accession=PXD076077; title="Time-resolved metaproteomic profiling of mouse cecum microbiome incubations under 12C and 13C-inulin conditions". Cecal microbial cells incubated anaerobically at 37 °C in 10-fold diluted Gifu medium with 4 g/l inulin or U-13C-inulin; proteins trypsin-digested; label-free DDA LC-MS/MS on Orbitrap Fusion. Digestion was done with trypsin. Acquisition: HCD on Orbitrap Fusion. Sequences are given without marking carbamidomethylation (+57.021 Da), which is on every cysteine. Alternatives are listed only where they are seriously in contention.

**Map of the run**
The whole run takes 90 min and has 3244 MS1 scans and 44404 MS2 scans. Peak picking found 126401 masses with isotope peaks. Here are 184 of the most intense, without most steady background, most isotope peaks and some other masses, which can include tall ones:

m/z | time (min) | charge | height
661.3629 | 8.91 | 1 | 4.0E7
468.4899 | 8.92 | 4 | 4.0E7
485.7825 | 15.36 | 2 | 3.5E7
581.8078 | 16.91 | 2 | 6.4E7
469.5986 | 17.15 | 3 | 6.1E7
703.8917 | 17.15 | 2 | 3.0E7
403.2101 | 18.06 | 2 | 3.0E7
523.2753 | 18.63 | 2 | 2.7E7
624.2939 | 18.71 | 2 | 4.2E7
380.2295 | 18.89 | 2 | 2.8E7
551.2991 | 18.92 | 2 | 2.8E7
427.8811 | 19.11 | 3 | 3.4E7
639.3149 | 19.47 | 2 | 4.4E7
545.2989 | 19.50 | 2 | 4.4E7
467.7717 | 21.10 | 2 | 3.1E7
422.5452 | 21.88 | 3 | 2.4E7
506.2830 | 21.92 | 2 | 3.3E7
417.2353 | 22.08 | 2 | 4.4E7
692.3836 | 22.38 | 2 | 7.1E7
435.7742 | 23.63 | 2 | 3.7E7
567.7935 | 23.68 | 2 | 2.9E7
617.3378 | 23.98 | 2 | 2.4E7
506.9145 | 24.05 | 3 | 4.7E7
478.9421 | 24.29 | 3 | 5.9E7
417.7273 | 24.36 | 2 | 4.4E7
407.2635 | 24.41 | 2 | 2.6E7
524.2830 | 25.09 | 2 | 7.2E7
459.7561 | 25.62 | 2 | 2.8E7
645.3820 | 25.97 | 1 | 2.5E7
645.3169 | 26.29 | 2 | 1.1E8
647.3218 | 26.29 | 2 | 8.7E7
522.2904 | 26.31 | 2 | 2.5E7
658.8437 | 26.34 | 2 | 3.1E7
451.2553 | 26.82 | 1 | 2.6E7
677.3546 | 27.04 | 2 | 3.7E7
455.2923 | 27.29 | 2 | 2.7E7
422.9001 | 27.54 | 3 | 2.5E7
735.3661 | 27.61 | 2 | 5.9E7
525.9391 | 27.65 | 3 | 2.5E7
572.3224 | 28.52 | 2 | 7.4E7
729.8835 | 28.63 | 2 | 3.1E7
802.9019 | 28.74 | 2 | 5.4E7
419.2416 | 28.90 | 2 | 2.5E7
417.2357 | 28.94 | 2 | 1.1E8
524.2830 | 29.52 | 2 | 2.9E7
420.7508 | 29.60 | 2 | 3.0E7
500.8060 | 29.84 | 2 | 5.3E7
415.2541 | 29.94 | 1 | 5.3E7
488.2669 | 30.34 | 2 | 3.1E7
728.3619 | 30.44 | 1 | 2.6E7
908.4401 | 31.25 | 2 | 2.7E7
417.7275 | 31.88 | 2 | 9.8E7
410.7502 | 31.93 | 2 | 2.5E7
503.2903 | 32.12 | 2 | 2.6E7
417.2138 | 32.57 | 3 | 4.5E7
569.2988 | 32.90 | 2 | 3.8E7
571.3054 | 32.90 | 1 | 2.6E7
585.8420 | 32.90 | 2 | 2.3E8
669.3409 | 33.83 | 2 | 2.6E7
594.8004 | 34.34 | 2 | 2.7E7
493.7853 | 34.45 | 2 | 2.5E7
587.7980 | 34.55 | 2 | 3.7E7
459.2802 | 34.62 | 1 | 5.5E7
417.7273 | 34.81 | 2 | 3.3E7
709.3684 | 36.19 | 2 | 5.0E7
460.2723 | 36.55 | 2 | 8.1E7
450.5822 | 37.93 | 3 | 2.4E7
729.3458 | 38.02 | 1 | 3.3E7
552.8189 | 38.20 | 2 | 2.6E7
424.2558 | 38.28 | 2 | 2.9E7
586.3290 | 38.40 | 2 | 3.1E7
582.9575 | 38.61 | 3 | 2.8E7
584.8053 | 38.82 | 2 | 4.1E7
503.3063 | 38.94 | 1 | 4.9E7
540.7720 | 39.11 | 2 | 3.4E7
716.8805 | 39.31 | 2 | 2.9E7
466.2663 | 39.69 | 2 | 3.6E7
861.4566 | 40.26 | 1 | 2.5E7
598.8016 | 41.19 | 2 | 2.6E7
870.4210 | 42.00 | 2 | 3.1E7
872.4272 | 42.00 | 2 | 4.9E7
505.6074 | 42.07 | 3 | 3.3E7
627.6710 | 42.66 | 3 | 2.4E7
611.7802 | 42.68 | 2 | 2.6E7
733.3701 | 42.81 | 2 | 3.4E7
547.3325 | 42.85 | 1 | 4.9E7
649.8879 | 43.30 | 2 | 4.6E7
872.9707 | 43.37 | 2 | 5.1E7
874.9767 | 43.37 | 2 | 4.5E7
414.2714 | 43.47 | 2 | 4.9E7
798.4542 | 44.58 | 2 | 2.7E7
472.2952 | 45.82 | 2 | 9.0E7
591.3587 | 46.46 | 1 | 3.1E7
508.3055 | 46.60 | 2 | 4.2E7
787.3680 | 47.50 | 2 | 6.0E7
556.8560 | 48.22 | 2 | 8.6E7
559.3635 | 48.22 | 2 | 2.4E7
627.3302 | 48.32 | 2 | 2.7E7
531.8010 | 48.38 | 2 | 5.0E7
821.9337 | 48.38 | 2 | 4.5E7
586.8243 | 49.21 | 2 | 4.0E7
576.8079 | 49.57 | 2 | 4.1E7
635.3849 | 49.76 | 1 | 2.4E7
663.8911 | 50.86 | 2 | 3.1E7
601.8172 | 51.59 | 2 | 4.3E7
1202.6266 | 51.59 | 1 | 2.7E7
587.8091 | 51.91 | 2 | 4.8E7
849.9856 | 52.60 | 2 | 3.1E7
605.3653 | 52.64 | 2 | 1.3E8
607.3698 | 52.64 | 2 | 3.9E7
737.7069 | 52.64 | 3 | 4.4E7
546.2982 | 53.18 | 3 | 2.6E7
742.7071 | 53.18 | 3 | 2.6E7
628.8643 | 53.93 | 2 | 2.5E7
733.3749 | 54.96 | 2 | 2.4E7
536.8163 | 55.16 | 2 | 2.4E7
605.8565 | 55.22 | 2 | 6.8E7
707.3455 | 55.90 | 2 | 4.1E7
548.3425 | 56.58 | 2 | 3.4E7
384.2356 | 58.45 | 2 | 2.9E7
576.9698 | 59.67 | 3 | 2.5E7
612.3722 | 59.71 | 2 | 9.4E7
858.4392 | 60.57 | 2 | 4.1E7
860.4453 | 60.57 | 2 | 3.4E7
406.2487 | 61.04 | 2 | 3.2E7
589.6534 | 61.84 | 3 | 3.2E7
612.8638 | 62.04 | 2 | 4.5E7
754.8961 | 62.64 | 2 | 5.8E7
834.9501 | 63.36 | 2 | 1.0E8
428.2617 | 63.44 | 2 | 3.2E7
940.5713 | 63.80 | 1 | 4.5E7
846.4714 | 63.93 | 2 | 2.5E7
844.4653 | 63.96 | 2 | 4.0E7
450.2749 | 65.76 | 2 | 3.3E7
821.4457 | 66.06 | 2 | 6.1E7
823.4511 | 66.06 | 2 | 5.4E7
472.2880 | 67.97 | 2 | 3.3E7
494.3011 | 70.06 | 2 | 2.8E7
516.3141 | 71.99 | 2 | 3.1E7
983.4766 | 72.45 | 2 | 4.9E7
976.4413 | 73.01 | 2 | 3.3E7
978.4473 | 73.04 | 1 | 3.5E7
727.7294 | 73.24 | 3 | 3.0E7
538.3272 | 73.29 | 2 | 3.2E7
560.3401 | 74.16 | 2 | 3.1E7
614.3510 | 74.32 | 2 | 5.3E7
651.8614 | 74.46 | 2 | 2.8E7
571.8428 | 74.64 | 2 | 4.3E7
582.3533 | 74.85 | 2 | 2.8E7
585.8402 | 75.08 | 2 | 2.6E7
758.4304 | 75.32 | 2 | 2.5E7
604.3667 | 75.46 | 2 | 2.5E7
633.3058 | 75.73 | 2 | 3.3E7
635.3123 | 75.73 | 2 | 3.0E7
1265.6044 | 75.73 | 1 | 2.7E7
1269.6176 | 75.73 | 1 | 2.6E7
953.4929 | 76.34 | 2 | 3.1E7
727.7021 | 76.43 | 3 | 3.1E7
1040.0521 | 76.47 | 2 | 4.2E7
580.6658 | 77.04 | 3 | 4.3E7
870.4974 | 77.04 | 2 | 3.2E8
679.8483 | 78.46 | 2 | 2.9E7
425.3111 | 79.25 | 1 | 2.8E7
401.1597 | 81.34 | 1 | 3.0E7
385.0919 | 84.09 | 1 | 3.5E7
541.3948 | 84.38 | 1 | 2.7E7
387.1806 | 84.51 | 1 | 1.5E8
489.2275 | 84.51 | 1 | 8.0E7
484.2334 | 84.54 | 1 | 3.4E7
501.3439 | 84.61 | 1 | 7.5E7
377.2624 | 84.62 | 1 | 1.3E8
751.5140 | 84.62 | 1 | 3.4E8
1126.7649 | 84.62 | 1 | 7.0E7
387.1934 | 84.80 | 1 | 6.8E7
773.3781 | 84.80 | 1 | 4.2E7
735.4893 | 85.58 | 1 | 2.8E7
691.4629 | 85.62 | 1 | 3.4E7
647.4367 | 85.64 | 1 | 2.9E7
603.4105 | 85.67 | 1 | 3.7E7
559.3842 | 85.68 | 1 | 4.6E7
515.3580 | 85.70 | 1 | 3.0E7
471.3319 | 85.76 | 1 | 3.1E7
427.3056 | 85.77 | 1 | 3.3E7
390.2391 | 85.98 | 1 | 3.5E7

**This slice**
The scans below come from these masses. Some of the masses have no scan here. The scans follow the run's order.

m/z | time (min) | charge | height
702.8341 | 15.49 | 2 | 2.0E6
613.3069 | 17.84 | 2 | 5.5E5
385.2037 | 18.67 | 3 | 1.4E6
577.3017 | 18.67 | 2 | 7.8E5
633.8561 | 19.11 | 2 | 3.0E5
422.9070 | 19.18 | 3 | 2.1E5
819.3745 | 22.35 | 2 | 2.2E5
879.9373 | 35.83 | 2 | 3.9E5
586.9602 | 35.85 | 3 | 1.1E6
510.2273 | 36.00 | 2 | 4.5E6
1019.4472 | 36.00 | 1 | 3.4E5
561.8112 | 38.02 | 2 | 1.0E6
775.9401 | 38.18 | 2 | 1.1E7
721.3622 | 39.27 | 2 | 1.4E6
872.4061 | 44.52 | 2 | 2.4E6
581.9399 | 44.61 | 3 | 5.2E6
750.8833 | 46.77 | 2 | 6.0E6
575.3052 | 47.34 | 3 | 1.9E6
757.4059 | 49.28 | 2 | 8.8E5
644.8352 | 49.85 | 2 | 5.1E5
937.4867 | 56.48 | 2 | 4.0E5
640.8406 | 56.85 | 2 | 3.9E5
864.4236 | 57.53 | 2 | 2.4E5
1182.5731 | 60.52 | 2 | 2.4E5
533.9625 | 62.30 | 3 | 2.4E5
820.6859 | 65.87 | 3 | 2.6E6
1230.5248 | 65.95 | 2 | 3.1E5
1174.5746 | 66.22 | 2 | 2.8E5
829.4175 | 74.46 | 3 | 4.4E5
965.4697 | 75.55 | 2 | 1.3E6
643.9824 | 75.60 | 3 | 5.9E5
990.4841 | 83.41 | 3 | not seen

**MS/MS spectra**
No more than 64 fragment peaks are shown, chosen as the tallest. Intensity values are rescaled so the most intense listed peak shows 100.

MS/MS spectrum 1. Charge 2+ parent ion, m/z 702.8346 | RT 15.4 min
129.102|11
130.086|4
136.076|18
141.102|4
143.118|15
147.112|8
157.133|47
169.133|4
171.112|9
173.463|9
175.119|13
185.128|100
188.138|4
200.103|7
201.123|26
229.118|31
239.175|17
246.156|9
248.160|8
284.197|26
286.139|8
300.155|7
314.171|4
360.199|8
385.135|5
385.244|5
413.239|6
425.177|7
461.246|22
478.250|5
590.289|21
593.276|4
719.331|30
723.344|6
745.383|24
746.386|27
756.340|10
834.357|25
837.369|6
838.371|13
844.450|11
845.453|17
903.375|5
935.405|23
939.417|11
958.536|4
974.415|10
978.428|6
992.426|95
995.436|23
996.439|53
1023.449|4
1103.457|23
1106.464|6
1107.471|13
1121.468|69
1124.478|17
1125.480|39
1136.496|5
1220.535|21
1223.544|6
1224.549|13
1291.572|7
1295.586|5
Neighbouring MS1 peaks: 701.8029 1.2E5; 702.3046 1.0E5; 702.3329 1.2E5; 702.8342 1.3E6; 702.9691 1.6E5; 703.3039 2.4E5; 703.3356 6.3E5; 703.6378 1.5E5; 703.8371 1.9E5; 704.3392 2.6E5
Fragment annotation:
m/z 175.119: y1+
m/z 246.156: y2+
m/z 360.199: y3+
m/z 461.246: y4+
m/z 590.289: y5+
m/z 719.331: y6+
m/z 834.357: y7+
m/z 935.405: y8+
m/z 992.426: y9+
m/z 1121.468: y10+
m/z 1220.535: y11+
m/z 1291.572: y12+
m/z 185.128: b2+
m/z 284.197: b3+
m/z 413.239: b4+
m/z 974.415: y9-H2O+
m/z 1103.457: y10-H2O+
m/z 157.133: a2+
m/z 385.244: a4+
m/z 143.118: AV-CO internal
m/z 171.112: AV internal
m/z 201.123: VE-CO internal
m/z 229.118: VE internal
m/z 286.139: VEG internal
m/z 300.155: AVE internal
First choice: LAVEGTDEETNAR (secure)

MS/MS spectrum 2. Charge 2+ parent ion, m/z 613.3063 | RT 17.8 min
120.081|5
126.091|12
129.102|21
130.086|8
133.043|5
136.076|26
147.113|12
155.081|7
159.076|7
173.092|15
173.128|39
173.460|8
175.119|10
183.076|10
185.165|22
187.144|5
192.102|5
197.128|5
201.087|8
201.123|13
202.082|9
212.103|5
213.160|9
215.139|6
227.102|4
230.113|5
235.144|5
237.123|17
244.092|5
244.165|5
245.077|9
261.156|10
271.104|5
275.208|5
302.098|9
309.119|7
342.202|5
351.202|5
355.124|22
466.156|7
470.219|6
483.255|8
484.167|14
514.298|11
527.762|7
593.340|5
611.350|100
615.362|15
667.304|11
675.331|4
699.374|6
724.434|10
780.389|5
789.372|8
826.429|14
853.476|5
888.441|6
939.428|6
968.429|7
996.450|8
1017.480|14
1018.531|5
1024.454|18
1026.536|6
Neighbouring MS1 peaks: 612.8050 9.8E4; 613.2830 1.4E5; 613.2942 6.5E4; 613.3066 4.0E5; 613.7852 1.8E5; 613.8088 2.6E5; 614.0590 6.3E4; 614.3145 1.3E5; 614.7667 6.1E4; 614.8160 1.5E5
Fragment annotation:
m/z 147.113: y1+
m/z 261.156: y2+
m/z 514.298: y5+
m/z 611.350: y6+
m/z 724.434: y7+
m/z 853.476: y8+
m/z 201.087: b2+
m/z 129.102: y1-H2O+
m/z 130.086: y1-NH3+
m/z 183.076: b2-H2O+
m/z 355.124: b4-H2O+
m/z 484.167: b5-H2O+
m/z 173.092: a2+
m/z 230.113: a3+
m/z 244.092: AGD internal
m/z 302.098: GDE internal
m/z 351.202: PPGV internal
First choice: EAGDELPPGVNK (secure)

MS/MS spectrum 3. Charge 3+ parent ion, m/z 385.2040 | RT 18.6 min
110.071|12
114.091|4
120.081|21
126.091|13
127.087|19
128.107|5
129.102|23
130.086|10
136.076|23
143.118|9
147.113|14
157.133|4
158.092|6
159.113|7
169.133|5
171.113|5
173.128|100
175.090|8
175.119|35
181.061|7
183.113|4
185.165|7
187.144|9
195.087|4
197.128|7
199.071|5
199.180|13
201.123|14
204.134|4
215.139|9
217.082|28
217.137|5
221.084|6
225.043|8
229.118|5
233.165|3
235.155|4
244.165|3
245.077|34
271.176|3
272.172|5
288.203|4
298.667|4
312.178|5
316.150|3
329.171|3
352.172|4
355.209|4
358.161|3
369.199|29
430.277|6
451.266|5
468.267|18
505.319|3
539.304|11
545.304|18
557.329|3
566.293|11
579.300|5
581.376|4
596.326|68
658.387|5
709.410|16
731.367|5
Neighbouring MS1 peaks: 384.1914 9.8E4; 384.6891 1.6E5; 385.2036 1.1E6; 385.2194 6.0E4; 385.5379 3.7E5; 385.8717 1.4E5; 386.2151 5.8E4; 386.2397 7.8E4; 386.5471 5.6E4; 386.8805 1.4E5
Fragment annotation:
m/z 175.119: y1+
m/z 312.178: y2+
m/z 369.199: y3+
m/z 468.267: y4+
m/z 596.326: y6+
m/z 298.667: y6++
m/z 709.410: y7+
m/z 355.209: y7++
m/z 201.123: b2+
m/z 158.092: y1-NH3+
m/z 352.172: y3-NH3+
m/z 579.300: y6-NH3+
m/z 183.113: b2-H2O+
m/z 173.128: a2+
m/z 195.087: GH internal
m/z 217.082: ED-CO internal
m/z 229.118: DI internal
m/z 245.077: ED internal
m/z 358.161: LED internal
m/z 110.071: imm(H)
First choice: SLEDIAGVGHR (probable)

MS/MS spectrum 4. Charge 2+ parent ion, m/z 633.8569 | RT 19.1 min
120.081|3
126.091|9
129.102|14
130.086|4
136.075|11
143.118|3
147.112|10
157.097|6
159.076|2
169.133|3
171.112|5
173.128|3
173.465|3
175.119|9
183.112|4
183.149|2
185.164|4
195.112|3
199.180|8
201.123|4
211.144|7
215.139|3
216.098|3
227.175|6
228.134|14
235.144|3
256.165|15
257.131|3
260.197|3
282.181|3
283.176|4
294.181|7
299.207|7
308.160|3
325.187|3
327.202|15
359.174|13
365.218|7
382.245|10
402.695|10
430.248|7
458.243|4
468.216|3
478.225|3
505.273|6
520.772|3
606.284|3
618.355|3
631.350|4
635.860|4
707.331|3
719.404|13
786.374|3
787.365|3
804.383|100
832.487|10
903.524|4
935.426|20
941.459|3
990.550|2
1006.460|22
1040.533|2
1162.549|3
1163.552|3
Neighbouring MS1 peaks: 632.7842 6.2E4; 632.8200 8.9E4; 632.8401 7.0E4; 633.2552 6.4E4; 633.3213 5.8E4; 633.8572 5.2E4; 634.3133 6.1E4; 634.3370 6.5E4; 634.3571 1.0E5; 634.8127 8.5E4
Fragment annotation:
m/z 147.112: y1+
m/z 260.197: y2+
m/z 941.459: y8+
m/z 1040.533: y9+
m/z 520.772: y9++
m/z 227.175: b2+
m/z 325.187: b6++
m/z 129.102: y1-H2O+
m/z 130.086: y1-NH3+
m/z 631.350: b6-H2O+
m/z 199.180: a2+
First choice: ILVDHAEQTIK (probable)

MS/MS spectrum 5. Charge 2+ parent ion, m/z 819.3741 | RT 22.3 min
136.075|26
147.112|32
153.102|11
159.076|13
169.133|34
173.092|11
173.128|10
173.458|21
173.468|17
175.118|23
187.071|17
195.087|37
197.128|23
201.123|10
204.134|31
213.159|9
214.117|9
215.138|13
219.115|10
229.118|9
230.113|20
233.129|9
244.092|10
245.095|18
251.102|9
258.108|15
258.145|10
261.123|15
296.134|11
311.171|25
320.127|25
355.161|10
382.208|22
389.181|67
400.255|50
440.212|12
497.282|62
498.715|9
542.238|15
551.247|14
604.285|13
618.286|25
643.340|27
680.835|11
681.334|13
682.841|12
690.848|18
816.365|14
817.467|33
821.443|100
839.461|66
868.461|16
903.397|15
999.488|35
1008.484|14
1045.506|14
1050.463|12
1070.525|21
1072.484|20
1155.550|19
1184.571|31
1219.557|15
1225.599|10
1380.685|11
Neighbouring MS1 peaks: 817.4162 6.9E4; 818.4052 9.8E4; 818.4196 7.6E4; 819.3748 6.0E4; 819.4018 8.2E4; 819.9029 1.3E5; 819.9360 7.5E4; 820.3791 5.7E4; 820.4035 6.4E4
Fragment annotation:
m/z 175.118: y1+
m/z 497.282: y5+
m/z 1219.557: y11+
m/z 173.092: b2+
m/z 320.127: b3+
m/z 136.075: imm(Y)
First choice: TAM[Oxidation]VYGQMNEPPGAR (uncertain); or TAMVYGQM[Oxidation]NEPPGAR (outside chance)
These differ only in where the modification sits.

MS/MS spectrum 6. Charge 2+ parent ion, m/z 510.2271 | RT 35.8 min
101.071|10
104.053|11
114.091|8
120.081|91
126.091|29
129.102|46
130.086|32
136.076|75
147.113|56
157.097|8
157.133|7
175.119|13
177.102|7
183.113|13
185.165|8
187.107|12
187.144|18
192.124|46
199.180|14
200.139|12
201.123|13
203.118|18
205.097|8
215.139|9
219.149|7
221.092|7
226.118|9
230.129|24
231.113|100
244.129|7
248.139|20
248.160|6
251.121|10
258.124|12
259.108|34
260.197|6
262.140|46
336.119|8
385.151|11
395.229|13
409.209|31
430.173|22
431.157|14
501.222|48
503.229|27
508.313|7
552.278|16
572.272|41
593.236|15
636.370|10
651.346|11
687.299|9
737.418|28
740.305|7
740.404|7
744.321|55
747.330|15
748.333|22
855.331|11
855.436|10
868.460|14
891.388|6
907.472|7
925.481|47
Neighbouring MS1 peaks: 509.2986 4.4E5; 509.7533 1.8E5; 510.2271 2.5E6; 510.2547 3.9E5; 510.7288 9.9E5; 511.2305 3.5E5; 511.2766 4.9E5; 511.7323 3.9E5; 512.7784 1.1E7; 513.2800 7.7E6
Fragment annotation:
m/z 147.113: y1+
m/z 262.140: y2+
m/z 409.209: y3+
m/z 572.272: y4+
m/z 687.299: y5+
m/z 744.321: y6+
m/z 891.388: y7+
m/z 129.102: y1-H2O+
m/z 130.086: y1-NH3+
m/z 244.129: y2-H2O+
m/z 258.124: b2-H2O+
m/z 259.108: b2-NH3+
m/z 430.173: b4-H2O+
m/z 431.157: b4-NH3+
m/z 593.236: b5-H2O+
m/z 740.305: b6-H2O+
m/z 855.331: b7-H2O+
m/z 101.071: a1+
m/z 248.139: a2+
m/z 501.222: precursor-H2O++
m/z 177.102: FG-CO internal
m/z 205.097: FG internal
m/z 336.119: GDY internal
m/z 120.081: imm(F)
m/z 136.076: imm(Y)
First choice: QFGDYFDK (secure)

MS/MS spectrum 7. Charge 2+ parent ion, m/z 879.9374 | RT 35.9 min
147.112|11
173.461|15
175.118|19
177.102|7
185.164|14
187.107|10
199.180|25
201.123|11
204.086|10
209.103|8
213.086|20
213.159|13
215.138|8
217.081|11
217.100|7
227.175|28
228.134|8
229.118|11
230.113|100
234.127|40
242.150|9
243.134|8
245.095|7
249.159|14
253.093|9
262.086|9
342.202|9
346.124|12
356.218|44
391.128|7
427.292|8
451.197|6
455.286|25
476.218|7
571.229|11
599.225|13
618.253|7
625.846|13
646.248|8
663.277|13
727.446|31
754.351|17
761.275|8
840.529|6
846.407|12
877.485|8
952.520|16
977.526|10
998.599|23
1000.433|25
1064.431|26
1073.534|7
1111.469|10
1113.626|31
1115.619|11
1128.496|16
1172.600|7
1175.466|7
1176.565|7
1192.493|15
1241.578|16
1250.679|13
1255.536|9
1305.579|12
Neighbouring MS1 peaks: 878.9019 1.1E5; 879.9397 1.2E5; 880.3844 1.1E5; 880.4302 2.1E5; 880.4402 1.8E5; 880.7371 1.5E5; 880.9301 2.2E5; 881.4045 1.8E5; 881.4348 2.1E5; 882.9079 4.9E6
Fragment annotation:
m/z 175.118: y1+
m/z 727.446: y6+
m/z 840.529: y7+
m/z 998.599: y9+
m/z 1113.626: y10+
m/z 1250.679: y11+
m/z 625.846: y11++
m/z 217.081: b2+
m/z 346.124: b3+
m/z 646.248: b5+
m/z 761.275: b6+
m/z 1111.469: b10-H2O+
m/z 618.253: a5+
First choice: SEEYHDGTIPLQTLR (secure)
Probably mixed in: LIEVIQGENTPDEM[Oxidation]R [z=2] - b2+ 227.175, b3+ 356.218, y3+ 451.197, b4+ 455.286, y5+ 663.277, y9+ 1064.431, y10+ 1192.493, y11+ 1305.579

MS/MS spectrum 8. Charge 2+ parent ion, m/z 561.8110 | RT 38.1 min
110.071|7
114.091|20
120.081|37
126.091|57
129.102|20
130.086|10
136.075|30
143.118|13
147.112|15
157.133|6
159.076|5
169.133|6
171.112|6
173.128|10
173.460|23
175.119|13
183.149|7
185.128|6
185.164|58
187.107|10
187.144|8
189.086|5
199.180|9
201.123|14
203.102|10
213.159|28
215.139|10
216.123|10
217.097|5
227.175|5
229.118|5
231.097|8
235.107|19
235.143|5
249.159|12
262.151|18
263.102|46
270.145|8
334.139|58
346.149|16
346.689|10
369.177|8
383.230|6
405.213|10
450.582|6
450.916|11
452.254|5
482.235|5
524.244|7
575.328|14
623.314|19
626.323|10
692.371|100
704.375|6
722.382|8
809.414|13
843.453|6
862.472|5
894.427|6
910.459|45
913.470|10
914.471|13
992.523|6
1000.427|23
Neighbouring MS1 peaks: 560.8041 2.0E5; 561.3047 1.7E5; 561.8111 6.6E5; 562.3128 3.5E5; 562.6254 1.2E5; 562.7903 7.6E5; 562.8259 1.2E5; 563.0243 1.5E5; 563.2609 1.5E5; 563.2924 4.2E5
Fragment annotation:
m/z 175.119: y1+
m/z 262.151: y2+
m/z 524.244: y4+
m/z 623.314: y5+
m/z 722.382: y6+
m/z 809.414: y7+
m/z 405.213: y7++
m/z 910.459: y8+
m/z 213.159: b2+
m/z 704.375: y6-H2O+
m/z 383.230: b4-H2O+
m/z 843.453: b8-H2O+
m/z 185.164: a2+
m/z 120.081: imm(F)
First choice: VITSVVFDSR (secure)

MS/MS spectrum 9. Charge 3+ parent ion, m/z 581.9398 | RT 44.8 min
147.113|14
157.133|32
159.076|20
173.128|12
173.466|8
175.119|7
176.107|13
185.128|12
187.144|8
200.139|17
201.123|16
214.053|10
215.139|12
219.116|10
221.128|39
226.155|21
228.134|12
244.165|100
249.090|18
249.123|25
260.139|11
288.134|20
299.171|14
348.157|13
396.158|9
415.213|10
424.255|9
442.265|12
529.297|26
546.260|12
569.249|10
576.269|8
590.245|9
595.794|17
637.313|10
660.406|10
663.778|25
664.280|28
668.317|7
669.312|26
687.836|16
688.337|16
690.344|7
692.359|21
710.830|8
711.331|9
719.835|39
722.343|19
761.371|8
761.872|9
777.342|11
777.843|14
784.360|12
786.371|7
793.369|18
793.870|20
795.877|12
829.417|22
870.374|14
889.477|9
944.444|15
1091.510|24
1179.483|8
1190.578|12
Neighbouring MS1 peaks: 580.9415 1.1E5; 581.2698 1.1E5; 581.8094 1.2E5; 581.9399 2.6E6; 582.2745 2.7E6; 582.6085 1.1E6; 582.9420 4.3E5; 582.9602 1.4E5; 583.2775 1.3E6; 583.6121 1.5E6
Fragment annotation:
m/z 147.113: y1+
m/z 244.165: y2+
m/z 442.265: y4+
m/z 529.297: y5+
m/z 692.359: y6+
m/z 829.417: y7+
m/z 415.213: y7++
m/z 944.444: y8+
m/z 1091.510: y9+
m/z 546.260: y9++
m/z 1190.578: y10+
m/z 595.794: y10++
m/z 669.312: y11++
m/z 719.835: y12++
m/z 793.369: y13++
m/z 159.076: b2+
m/z 226.155: y2-H2O+
m/z 424.255: y4-H2O+
m/z 637.313: y11-CH4SO++
m/z 687.836: y12-CH4SO++
m/z 710.830: y12-H2O++
m/z 761.371: y13-CH4SO++
m/z 784.360: y13-H2O++
m/z 288.134: b3-H2O+
m/z 221.128: TF-CO internal
m/z 249.090: TM[Oxidation] internal
m/z 249.123: TF internal
m/z 348.157: TM[Oxidation]V internal
m/z 396.158: FTM[Oxidation] internal
m/z 688.337: y12-CH4SO++ iso1
m/z 711.331: y12-H2O++ iso1
m/z 761.872: y13-CH4SO++ iso1
m/z 793.870: y13++ iso1
First choice: GTFTM[Oxidation]VFDHYSPTPK (secure)

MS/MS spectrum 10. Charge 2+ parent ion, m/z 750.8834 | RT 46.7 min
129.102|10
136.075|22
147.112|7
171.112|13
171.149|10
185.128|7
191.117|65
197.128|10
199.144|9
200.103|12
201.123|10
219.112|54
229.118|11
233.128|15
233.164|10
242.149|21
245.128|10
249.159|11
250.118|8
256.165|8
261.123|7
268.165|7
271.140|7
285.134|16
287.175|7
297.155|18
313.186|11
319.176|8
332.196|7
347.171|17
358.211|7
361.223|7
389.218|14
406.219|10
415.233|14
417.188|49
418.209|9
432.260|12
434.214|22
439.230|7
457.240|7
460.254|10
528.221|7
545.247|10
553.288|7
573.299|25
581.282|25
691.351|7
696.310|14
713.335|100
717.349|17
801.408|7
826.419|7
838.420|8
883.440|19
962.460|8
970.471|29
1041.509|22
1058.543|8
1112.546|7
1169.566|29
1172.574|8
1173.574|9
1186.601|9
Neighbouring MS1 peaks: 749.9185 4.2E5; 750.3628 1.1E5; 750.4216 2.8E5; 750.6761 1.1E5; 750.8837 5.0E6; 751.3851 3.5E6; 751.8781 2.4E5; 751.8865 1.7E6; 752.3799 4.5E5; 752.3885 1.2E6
Fragment annotation:
m/z 417.188: y3+
m/z 545.247: y4+
m/z 713.335: y6+
m/z 826.419: y7+
m/z 883.440: y8+
m/z 970.471: y9+
m/z 1041.509: y10+
m/z 1112.546: y11+
m/z 1169.566: y12+
m/z 219.112: b2+
m/z 332.196: b3+
m/z 389.218: b4+
m/z 460.254: b5+
m/z 528.221: y4-NH3+
m/z 696.310: y6-NH3+
m/z 191.117: a2+
m/z 361.223: a4+
m/z 432.260: a5+
m/z 171.112: IG internal
m/z 200.103: AQ internal
m/z 242.149: IGA internal
m/z 268.165: GLP internal
m/z 285.134: HF internal
m/z 297.155: PAQ internal
m/z 313.186: IGAA internal
m/z 434.214: PAQH internal
m/z 581.282: PAQHF internal
First choice: AFIGAASGLPAQHFN (secure)

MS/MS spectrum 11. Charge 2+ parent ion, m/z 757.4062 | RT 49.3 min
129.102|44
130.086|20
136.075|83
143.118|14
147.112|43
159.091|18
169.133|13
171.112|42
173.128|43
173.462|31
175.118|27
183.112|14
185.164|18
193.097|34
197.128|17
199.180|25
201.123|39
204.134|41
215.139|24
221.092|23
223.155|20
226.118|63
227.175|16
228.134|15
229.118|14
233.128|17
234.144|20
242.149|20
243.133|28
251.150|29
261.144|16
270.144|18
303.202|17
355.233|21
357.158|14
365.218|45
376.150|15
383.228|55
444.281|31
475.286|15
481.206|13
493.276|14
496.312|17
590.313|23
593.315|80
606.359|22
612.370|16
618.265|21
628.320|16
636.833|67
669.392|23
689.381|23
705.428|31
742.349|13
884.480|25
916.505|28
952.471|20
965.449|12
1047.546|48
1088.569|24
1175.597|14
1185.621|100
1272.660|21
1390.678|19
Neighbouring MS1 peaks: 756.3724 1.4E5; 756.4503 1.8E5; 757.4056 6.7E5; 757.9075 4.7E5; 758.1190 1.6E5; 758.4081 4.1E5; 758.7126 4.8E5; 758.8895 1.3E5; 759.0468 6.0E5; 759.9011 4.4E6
Fragment annotation: -
First choice: not identified

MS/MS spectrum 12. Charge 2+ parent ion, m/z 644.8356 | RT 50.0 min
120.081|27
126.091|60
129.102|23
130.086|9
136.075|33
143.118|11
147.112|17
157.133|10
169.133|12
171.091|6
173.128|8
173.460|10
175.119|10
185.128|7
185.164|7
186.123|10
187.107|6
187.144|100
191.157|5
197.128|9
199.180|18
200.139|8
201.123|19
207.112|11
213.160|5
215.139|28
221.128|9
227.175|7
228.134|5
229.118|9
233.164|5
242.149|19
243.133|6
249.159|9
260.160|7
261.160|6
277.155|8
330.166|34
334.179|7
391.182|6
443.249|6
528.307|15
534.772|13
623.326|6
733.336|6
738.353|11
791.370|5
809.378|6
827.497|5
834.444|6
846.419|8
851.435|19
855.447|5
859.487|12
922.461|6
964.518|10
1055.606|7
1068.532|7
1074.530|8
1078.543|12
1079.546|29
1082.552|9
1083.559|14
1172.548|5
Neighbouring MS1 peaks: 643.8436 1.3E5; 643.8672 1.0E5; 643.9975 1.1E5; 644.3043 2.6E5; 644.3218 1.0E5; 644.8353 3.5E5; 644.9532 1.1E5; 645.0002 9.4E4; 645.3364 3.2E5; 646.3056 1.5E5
Fragment annotation:
m/z 147.112: y1+
m/z 391.182: y3+
m/z 733.336: y6+
m/z 846.419: y7+
m/z 1074.530: y9+
m/z 215.139: b2+
m/z 330.166: b3+
m/z 443.249: b4+
m/z 129.102: y1-H2O+
m/z 130.086: y1-NH3+
m/z 197.128: b2-H2O+
m/z 187.144: a2+
First choice: TLDILDQVDEK (secure)

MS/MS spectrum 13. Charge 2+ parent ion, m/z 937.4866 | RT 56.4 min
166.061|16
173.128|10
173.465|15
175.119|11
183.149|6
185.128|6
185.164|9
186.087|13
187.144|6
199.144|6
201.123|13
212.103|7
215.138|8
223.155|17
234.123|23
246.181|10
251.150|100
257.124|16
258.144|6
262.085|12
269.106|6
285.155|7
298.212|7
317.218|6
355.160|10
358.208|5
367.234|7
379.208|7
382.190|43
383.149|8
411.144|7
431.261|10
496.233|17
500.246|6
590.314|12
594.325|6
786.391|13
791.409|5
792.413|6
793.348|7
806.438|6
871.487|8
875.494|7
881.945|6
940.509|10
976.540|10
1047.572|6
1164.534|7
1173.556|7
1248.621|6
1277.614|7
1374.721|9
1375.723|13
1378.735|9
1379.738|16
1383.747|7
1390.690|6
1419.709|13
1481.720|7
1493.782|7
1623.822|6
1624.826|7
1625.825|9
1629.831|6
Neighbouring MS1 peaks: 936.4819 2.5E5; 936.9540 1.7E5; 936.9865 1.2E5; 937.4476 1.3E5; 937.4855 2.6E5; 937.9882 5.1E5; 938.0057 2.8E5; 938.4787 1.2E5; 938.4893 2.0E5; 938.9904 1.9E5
Fragment annotation:
m/z 590.314: y5+
m/z 871.487: y8+
m/z 1383.747: y13+
m/z 1481.720: b15+
m/z 383.149: b4-H2O+
m/z 258.144: a3+
First choice: ADVDSIDGLNPAISIDQK with an M+3 precursor (uncertain); or HIQNM[Oxidation]SEIKTDVGRAR with an M+3 precursor (outside chance)
More than one peptide fits the precursor and some of the fragments.

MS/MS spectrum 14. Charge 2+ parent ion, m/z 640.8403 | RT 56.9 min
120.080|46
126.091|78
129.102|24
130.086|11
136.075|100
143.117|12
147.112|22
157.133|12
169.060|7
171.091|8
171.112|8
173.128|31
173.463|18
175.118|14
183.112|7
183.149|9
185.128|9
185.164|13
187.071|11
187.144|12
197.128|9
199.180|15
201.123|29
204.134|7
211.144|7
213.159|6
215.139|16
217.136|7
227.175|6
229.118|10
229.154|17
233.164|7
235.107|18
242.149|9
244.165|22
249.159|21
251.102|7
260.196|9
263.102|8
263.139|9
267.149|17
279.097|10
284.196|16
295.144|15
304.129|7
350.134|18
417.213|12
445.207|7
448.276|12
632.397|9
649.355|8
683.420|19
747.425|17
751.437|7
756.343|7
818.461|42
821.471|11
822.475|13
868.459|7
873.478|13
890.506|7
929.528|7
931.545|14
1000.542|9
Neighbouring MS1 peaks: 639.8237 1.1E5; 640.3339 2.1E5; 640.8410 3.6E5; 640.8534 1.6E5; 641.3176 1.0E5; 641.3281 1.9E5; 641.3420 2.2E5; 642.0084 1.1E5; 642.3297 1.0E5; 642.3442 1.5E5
Fragment annotation:
m/z 147.112: y1+
m/z 260.196: y2+
m/z 448.276: y4+
m/z 632.397: y6+
m/z 747.425: y7+
m/z 818.461: y8+
m/z 931.545: y9+
m/z 187.071: b2+
m/z 350.134: b3+
m/z 129.102: y1-H2O+
m/z 130.086: y1-NH3+
m/z 169.060: b2-H2O+
m/z 445.207: b4-H2O+
m/z 136.075: imm(Y)
First choice: EGYIADAISTLK (secure)

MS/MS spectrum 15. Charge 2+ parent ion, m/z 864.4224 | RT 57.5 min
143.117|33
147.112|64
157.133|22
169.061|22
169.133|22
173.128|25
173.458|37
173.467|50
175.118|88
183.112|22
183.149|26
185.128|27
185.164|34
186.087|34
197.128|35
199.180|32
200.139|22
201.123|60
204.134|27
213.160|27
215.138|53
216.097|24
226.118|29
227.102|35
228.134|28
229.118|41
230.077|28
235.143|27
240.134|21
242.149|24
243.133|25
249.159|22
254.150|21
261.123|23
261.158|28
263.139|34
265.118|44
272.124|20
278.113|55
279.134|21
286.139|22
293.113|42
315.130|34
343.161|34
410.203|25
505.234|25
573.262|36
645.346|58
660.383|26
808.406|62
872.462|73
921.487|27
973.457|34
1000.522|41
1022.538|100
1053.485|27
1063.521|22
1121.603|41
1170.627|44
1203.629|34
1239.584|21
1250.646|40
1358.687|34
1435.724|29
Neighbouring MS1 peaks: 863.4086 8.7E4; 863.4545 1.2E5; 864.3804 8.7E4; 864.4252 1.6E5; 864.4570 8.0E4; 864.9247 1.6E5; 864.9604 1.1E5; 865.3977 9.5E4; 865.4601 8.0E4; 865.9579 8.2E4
Fragment annotation:
m/z 175.118: y1+
m/z 645.346: y5+
m/z 808.406: y6+
m/z 921.487: y7+
m/z 1022.538: y8+
m/z 1121.603: y9+
m/z 1250.646: y10+
m/z 1435.724: y12+
m/z 293.113: b2+
m/z 265.118: a2+
m/z 315.130: EGQ internal
First choice: YEGQEVTLYGWVQR (secure)

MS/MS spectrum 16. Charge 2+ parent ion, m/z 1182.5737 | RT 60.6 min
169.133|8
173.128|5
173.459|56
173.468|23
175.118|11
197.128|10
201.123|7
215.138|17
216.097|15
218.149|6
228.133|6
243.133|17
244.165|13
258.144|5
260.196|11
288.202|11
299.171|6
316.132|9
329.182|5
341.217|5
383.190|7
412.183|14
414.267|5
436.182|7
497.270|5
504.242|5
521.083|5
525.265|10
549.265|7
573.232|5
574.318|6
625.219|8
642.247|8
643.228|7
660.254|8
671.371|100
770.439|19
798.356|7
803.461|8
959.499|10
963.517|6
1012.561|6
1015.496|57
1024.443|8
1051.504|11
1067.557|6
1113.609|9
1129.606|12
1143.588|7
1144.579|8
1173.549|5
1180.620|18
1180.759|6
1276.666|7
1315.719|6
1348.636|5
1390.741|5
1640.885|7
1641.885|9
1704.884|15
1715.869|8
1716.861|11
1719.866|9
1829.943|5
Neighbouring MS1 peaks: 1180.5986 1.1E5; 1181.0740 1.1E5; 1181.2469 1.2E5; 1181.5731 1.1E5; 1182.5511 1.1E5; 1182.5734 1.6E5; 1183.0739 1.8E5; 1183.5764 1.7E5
Fragment annotation:
m/z 260.196: y2+
m/z 574.318: y5+
m/z 671.371: y6+
m/z 770.439: y7+
m/z 1012.561: y9+
m/z 1113.609: y10+
m/z 1276.666: y11+
m/z 1704.884: y15+
m/z 660.254: b7+
m/z 1640.885: y15-CH4SO+
m/z 642.247: b7-H2O+
m/z 643.228: b7-NH3+
m/z 316.132: PAM[Oxidation] internal
m/z 383.190: VPGE internal
m/z 412.183: PGEQ internal
m/z 525.265: PGEQI internal
m/z 1641.885: y15-CH4SO+ iso1
First choice: GNTGDNTPAM[Oxidation]IYTEIVPGEQIK (probable)

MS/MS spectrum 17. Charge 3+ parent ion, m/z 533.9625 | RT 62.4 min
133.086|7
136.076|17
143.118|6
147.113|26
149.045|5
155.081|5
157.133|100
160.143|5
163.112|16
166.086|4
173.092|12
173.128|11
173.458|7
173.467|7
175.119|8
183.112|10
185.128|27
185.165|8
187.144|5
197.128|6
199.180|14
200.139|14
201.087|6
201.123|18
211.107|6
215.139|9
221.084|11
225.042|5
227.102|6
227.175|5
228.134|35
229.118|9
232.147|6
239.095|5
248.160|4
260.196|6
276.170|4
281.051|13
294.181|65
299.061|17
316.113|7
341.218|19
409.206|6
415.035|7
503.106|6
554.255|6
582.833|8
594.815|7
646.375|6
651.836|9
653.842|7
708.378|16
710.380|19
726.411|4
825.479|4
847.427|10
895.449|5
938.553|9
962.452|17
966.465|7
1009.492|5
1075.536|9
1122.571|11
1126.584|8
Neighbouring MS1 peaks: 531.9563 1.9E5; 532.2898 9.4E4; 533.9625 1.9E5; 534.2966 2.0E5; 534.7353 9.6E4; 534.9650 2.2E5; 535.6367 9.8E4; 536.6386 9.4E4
Fragment annotation:
m/z 147.113: y1+
m/z 294.181: y2+
m/z 409.206: y3+
m/z 847.427: y7+
m/z 962.452: y8+
m/z 1075.536: y9+
m/z 594.815: y10++
m/z 651.836: y11++
m/z 708.378: y12++
m/z 185.128: b2+
m/z 276.170: y2-H2O+
m/z 157.133: a2+
m/z 187.144: TI-CO internal
m/z 197.128: TI-H2O internal
m/z 199.180: IL-CO internal
m/z 200.139: LN-CO internal
m/z 201.123: ID-CO internal
m/z 215.139: TI internal
m/z 227.175: IL internal
m/z 228.134: LN internal
m/z 229.118: ID internal
m/z 341.218: ILN internal
First choice: AILNLIDHSTIDFK (secure)

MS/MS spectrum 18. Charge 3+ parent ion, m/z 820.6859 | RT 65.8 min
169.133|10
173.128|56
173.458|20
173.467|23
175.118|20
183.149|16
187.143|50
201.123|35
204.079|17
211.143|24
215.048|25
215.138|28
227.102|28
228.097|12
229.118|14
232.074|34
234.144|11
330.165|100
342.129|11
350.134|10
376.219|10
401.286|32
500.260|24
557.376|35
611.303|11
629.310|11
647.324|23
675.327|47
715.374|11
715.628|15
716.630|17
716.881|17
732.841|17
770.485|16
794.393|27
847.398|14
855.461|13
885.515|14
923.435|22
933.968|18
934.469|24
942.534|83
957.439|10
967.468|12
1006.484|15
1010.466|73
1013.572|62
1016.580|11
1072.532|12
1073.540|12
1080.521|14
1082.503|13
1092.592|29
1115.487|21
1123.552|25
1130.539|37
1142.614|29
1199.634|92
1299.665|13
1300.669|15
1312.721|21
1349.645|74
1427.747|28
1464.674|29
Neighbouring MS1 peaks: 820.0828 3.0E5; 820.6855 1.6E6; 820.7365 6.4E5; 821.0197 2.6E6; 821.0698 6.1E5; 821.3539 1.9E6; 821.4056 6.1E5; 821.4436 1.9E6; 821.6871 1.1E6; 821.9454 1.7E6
Fragment annotation:
m/z 175.118: y1+
m/z 500.260: y4+
m/z 647.324: y5+
m/z 794.393: y6+
m/z 923.435: y7+
m/z 1010.466: y8+
m/z 1123.552: y9+
m/z 1349.645: y11+
m/z 675.327: y11++
m/z 1464.674: y12+
m/z 732.841: y12++
m/z 232.074: b2+
m/z 629.310: y5-H2O+
m/z 204.079: a2+
m/z 342.129: DPE internal
m/z 350.134: GYE internal
First choice: ACSDNGYEVDPEISEFFSTHR (secure)
Probably mixed in: TLDLGEAGDNVGVLLR [z=2] - b2+ 215.138, b3+ 330.165, y3+ 401.286, y5+ 557.376, y7+ 770.485, y8+ 885.515, y9+ 942.534, y10+ 1013.572, y11+ 1142.614, y12+ 1199.634, y13+ 1312.721, y14+ 1427.747

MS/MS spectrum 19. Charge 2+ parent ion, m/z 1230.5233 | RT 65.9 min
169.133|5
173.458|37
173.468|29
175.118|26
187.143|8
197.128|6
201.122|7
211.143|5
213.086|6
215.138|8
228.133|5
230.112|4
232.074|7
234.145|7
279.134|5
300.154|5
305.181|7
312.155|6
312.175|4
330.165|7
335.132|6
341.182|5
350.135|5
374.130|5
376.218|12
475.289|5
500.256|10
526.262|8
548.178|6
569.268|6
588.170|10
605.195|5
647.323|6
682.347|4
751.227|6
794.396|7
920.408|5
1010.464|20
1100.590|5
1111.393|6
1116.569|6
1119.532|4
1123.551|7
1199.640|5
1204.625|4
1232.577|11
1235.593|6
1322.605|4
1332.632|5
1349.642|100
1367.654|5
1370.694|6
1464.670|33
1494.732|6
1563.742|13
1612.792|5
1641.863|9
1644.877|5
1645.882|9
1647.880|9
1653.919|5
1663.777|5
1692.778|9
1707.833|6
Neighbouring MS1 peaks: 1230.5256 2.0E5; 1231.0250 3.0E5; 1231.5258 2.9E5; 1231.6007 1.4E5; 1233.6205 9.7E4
Same neutral mass as scan 18, at another charge and at about the same time. Recurring here: scan 18's y1+, y4+, y5+, y6+, y8+, y9+, y11+ and y12+.
Fragment annotation:
m/z 175.118: y1+
m/z 312.175: y2+
m/z 500.256: y4+
m/z 647.323: y5+
m/z 794.396: y6+
m/z 1010.464: y8+
m/z 1123.551: y9+
m/z 1349.642: y11+
m/z 1464.670: y12+
m/z 1563.742: y13+
m/z 1692.778: y14+
m/z 232.074: b2+
m/z 548.178: b5+
m/z 605.195: b6+
m/z 1111.393: b10+
m/z 588.170: b6-NH3+
m/z 751.227: b7-NH3+
m/z 201.122: IS internal
m/z 213.086: DP internal
m/z 312.155: VDP internal
m/z 330.165: EIS internal
m/z 335.132: NGY internal
m/z 350.135: GYE internal
m/z 374.130: SDNG internal
First choice: ACSDNGYEVDPEISEFFSTHR (secure)

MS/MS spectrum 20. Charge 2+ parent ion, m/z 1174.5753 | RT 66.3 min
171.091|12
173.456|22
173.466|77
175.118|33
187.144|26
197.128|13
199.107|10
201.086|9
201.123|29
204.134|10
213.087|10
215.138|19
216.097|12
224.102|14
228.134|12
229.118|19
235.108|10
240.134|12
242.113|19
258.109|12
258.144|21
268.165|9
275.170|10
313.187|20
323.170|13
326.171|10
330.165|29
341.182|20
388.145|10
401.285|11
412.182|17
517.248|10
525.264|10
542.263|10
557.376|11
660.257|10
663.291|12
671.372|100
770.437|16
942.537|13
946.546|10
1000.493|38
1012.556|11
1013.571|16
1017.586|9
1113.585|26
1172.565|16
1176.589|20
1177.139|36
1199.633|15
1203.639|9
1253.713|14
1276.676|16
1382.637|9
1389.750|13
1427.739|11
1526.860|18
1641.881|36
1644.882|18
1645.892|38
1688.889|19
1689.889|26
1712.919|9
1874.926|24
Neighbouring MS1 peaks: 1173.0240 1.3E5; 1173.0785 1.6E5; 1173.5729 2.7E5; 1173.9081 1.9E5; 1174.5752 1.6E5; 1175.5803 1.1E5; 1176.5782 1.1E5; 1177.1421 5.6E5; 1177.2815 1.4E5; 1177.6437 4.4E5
Compared with scan 16, this peptide measures about 16.00 Da lighter. The peaks in common include scan 16's b7+, y6+, y7+, y9+ and y11+. Shifted by that mass: that scan's y15+ to 1688.889.
Fragment annotation:
m/z 671.372: y6+
m/z 770.437: y7+
m/z 1012.556: y9+
m/z 1276.676: y11+
m/z 1389.750: y12+
m/z 1688.889: y15+
m/z 660.257: b7+
m/z 1689.889: y15+ iso1
First choice: GNTGDNTPAMIYTEIVPGEQIK (probable)

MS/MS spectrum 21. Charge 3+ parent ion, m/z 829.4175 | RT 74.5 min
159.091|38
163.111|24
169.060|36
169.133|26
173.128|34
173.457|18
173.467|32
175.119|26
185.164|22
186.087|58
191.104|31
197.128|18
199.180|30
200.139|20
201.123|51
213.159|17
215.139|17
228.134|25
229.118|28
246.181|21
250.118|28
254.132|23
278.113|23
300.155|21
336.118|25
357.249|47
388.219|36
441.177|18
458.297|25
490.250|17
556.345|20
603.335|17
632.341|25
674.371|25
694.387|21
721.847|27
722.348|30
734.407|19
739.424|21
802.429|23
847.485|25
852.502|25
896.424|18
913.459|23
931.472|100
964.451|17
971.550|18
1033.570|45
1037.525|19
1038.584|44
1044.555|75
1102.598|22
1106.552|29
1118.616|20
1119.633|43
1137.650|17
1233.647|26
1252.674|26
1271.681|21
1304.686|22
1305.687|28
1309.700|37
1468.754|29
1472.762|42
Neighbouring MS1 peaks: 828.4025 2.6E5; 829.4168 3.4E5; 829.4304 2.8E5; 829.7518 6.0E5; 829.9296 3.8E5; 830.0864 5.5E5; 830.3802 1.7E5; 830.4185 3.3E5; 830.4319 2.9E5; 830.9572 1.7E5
Fragment annotation:
m/z 246.181: y2+
m/z 490.250: y4+
m/z 603.335: y5+
m/z 674.371: y6+
m/z 802.429: y7+
m/z 931.472: y8+
m/z 1044.555: y9+
m/z 1271.681: y11+
m/z 721.847: b14++
m/z 913.459: y8-H2O+
m/z 722.348: b14++ iso1
First choice: TKENAEQANSAANLIEQAIEDVK (probable)

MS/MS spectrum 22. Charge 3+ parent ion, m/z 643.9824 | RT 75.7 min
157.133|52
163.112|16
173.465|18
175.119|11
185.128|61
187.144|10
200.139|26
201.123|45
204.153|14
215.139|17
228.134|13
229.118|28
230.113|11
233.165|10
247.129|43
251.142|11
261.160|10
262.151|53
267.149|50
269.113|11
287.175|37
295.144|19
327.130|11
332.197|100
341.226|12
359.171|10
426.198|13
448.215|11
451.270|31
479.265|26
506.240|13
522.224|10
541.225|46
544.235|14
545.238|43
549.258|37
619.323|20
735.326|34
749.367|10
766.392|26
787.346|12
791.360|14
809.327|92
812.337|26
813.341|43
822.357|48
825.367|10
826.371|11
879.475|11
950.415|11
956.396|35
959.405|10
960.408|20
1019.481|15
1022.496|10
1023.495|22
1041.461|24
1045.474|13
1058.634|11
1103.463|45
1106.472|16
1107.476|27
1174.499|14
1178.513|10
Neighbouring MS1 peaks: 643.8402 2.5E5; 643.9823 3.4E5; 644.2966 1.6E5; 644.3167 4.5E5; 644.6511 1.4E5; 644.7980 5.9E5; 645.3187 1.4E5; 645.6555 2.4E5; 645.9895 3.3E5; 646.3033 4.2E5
Fragment annotation:
m/z 175.119: y1+
m/z 262.151: y2+
m/z 448.215: y4+
m/z 549.258: y5+
m/z 735.326: y7+
m/z 822.357: y8+
m/z 950.415: y9+
m/z 359.171: b3+
m/z 506.240: b4+
m/z 619.323: b5+
m/z 766.392: b6+
m/z 879.475: b7+
m/z 749.367: b6-NH3+
First choice: NPFFIFLTQSGETADSR (secure)

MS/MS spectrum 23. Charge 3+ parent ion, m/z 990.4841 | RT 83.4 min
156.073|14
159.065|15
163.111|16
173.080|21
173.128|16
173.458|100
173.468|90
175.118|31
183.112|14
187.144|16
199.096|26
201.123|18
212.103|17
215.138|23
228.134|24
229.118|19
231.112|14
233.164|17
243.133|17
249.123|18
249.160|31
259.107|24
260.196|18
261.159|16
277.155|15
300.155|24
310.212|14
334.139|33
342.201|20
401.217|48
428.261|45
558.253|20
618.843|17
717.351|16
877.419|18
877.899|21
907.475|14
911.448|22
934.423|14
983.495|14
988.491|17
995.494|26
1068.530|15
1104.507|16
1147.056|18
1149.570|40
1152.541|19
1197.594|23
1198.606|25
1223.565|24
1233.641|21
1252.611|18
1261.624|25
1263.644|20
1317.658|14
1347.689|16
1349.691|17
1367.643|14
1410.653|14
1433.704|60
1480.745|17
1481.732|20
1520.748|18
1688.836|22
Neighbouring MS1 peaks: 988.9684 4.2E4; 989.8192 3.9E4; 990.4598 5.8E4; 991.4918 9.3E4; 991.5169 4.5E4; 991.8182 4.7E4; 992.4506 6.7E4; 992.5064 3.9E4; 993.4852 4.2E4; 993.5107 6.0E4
Fragment annotation:
m/z 175.118: y1+
m/z 428.261: y4+
m/z 1480.745: y13+
m/z 1688.836: y15+
m/z 1147.056: y21++
m/z 334.139: b3+
m/z 1252.611: y23-NH3++
m/z 259.107: b2-H2O+
m/z 558.253: b5-H2O+
m/z 249.123: a2+
m/z 300.155: GIE internal
m/z 342.201: IEV internal
First choice: EFGIEVGTMTTIHAYTSTQMLLDGPVR with an M+2 precursor (uncertain); or EFGIEVGTMTTIHAYTSTQ[Deamidated]MLLDGPVR with an M+1 precursor (outside chance)
Either deamidation, or the instrument picked a heavier isotope.

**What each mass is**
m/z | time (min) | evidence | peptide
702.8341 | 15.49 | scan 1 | LAVEGTDEETNAR
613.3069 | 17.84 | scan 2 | EAGDELPPGVNK
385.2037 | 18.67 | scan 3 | SLEDIAGVGHR
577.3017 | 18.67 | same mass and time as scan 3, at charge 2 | SLEDIAGVGHR
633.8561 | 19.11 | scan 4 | ILVDHAEQTIK
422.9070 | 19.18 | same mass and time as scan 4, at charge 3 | ILVDHAEQTIK
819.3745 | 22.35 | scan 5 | TAM[Oxidation]VYGQMNEPPGAR (only a guess)
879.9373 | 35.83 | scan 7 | SEEYHDGTIPLQTLR
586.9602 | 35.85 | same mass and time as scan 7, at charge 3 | SEEYHDGTIPLQTLR
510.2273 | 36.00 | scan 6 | QFGDYFDK
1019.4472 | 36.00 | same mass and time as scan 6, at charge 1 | QFGDYFDK
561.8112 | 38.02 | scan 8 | VITSVVFDSR
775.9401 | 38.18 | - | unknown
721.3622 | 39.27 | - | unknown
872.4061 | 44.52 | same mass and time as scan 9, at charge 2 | GTFTM[Oxidation]VFDHYSPTPK
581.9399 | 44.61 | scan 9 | GTFTM[Oxidation]VFDHYSPTPK
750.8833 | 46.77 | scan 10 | AFIGAASGLPAQHFN
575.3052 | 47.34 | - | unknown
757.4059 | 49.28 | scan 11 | unknown
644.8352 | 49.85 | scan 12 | TLDILDQVDEK
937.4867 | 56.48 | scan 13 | ADVDSIDGLNPAISIDQK with an M+3 precursor (uncertain)
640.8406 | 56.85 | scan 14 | EGYIADAISTLK
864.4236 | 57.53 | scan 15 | YEGQEVTLYGWVQR
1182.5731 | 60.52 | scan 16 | GNTGDNTPAM[Oxidation]IYTEIVPGEQIK
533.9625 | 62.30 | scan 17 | AILNLIDHSTIDFK
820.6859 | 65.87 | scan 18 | ACSDNGYEVDPEISEFFSTHR
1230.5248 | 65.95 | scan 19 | ACSDNGYEVDPEISEFFSTHR
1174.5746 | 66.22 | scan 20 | GNTGDNTPAMIYTEIVPGEQIK
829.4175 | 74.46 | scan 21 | TKENAEQANSAANLIEQAIEDVK
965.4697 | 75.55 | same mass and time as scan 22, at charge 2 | NPFFIFLTQSGETADSR
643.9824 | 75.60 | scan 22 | NPFFIFLTQSGETADSR
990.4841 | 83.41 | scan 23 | EFGIEVGTMTTIHAYTSTQMLLDGPVR with an M+2 precursor (uncertain)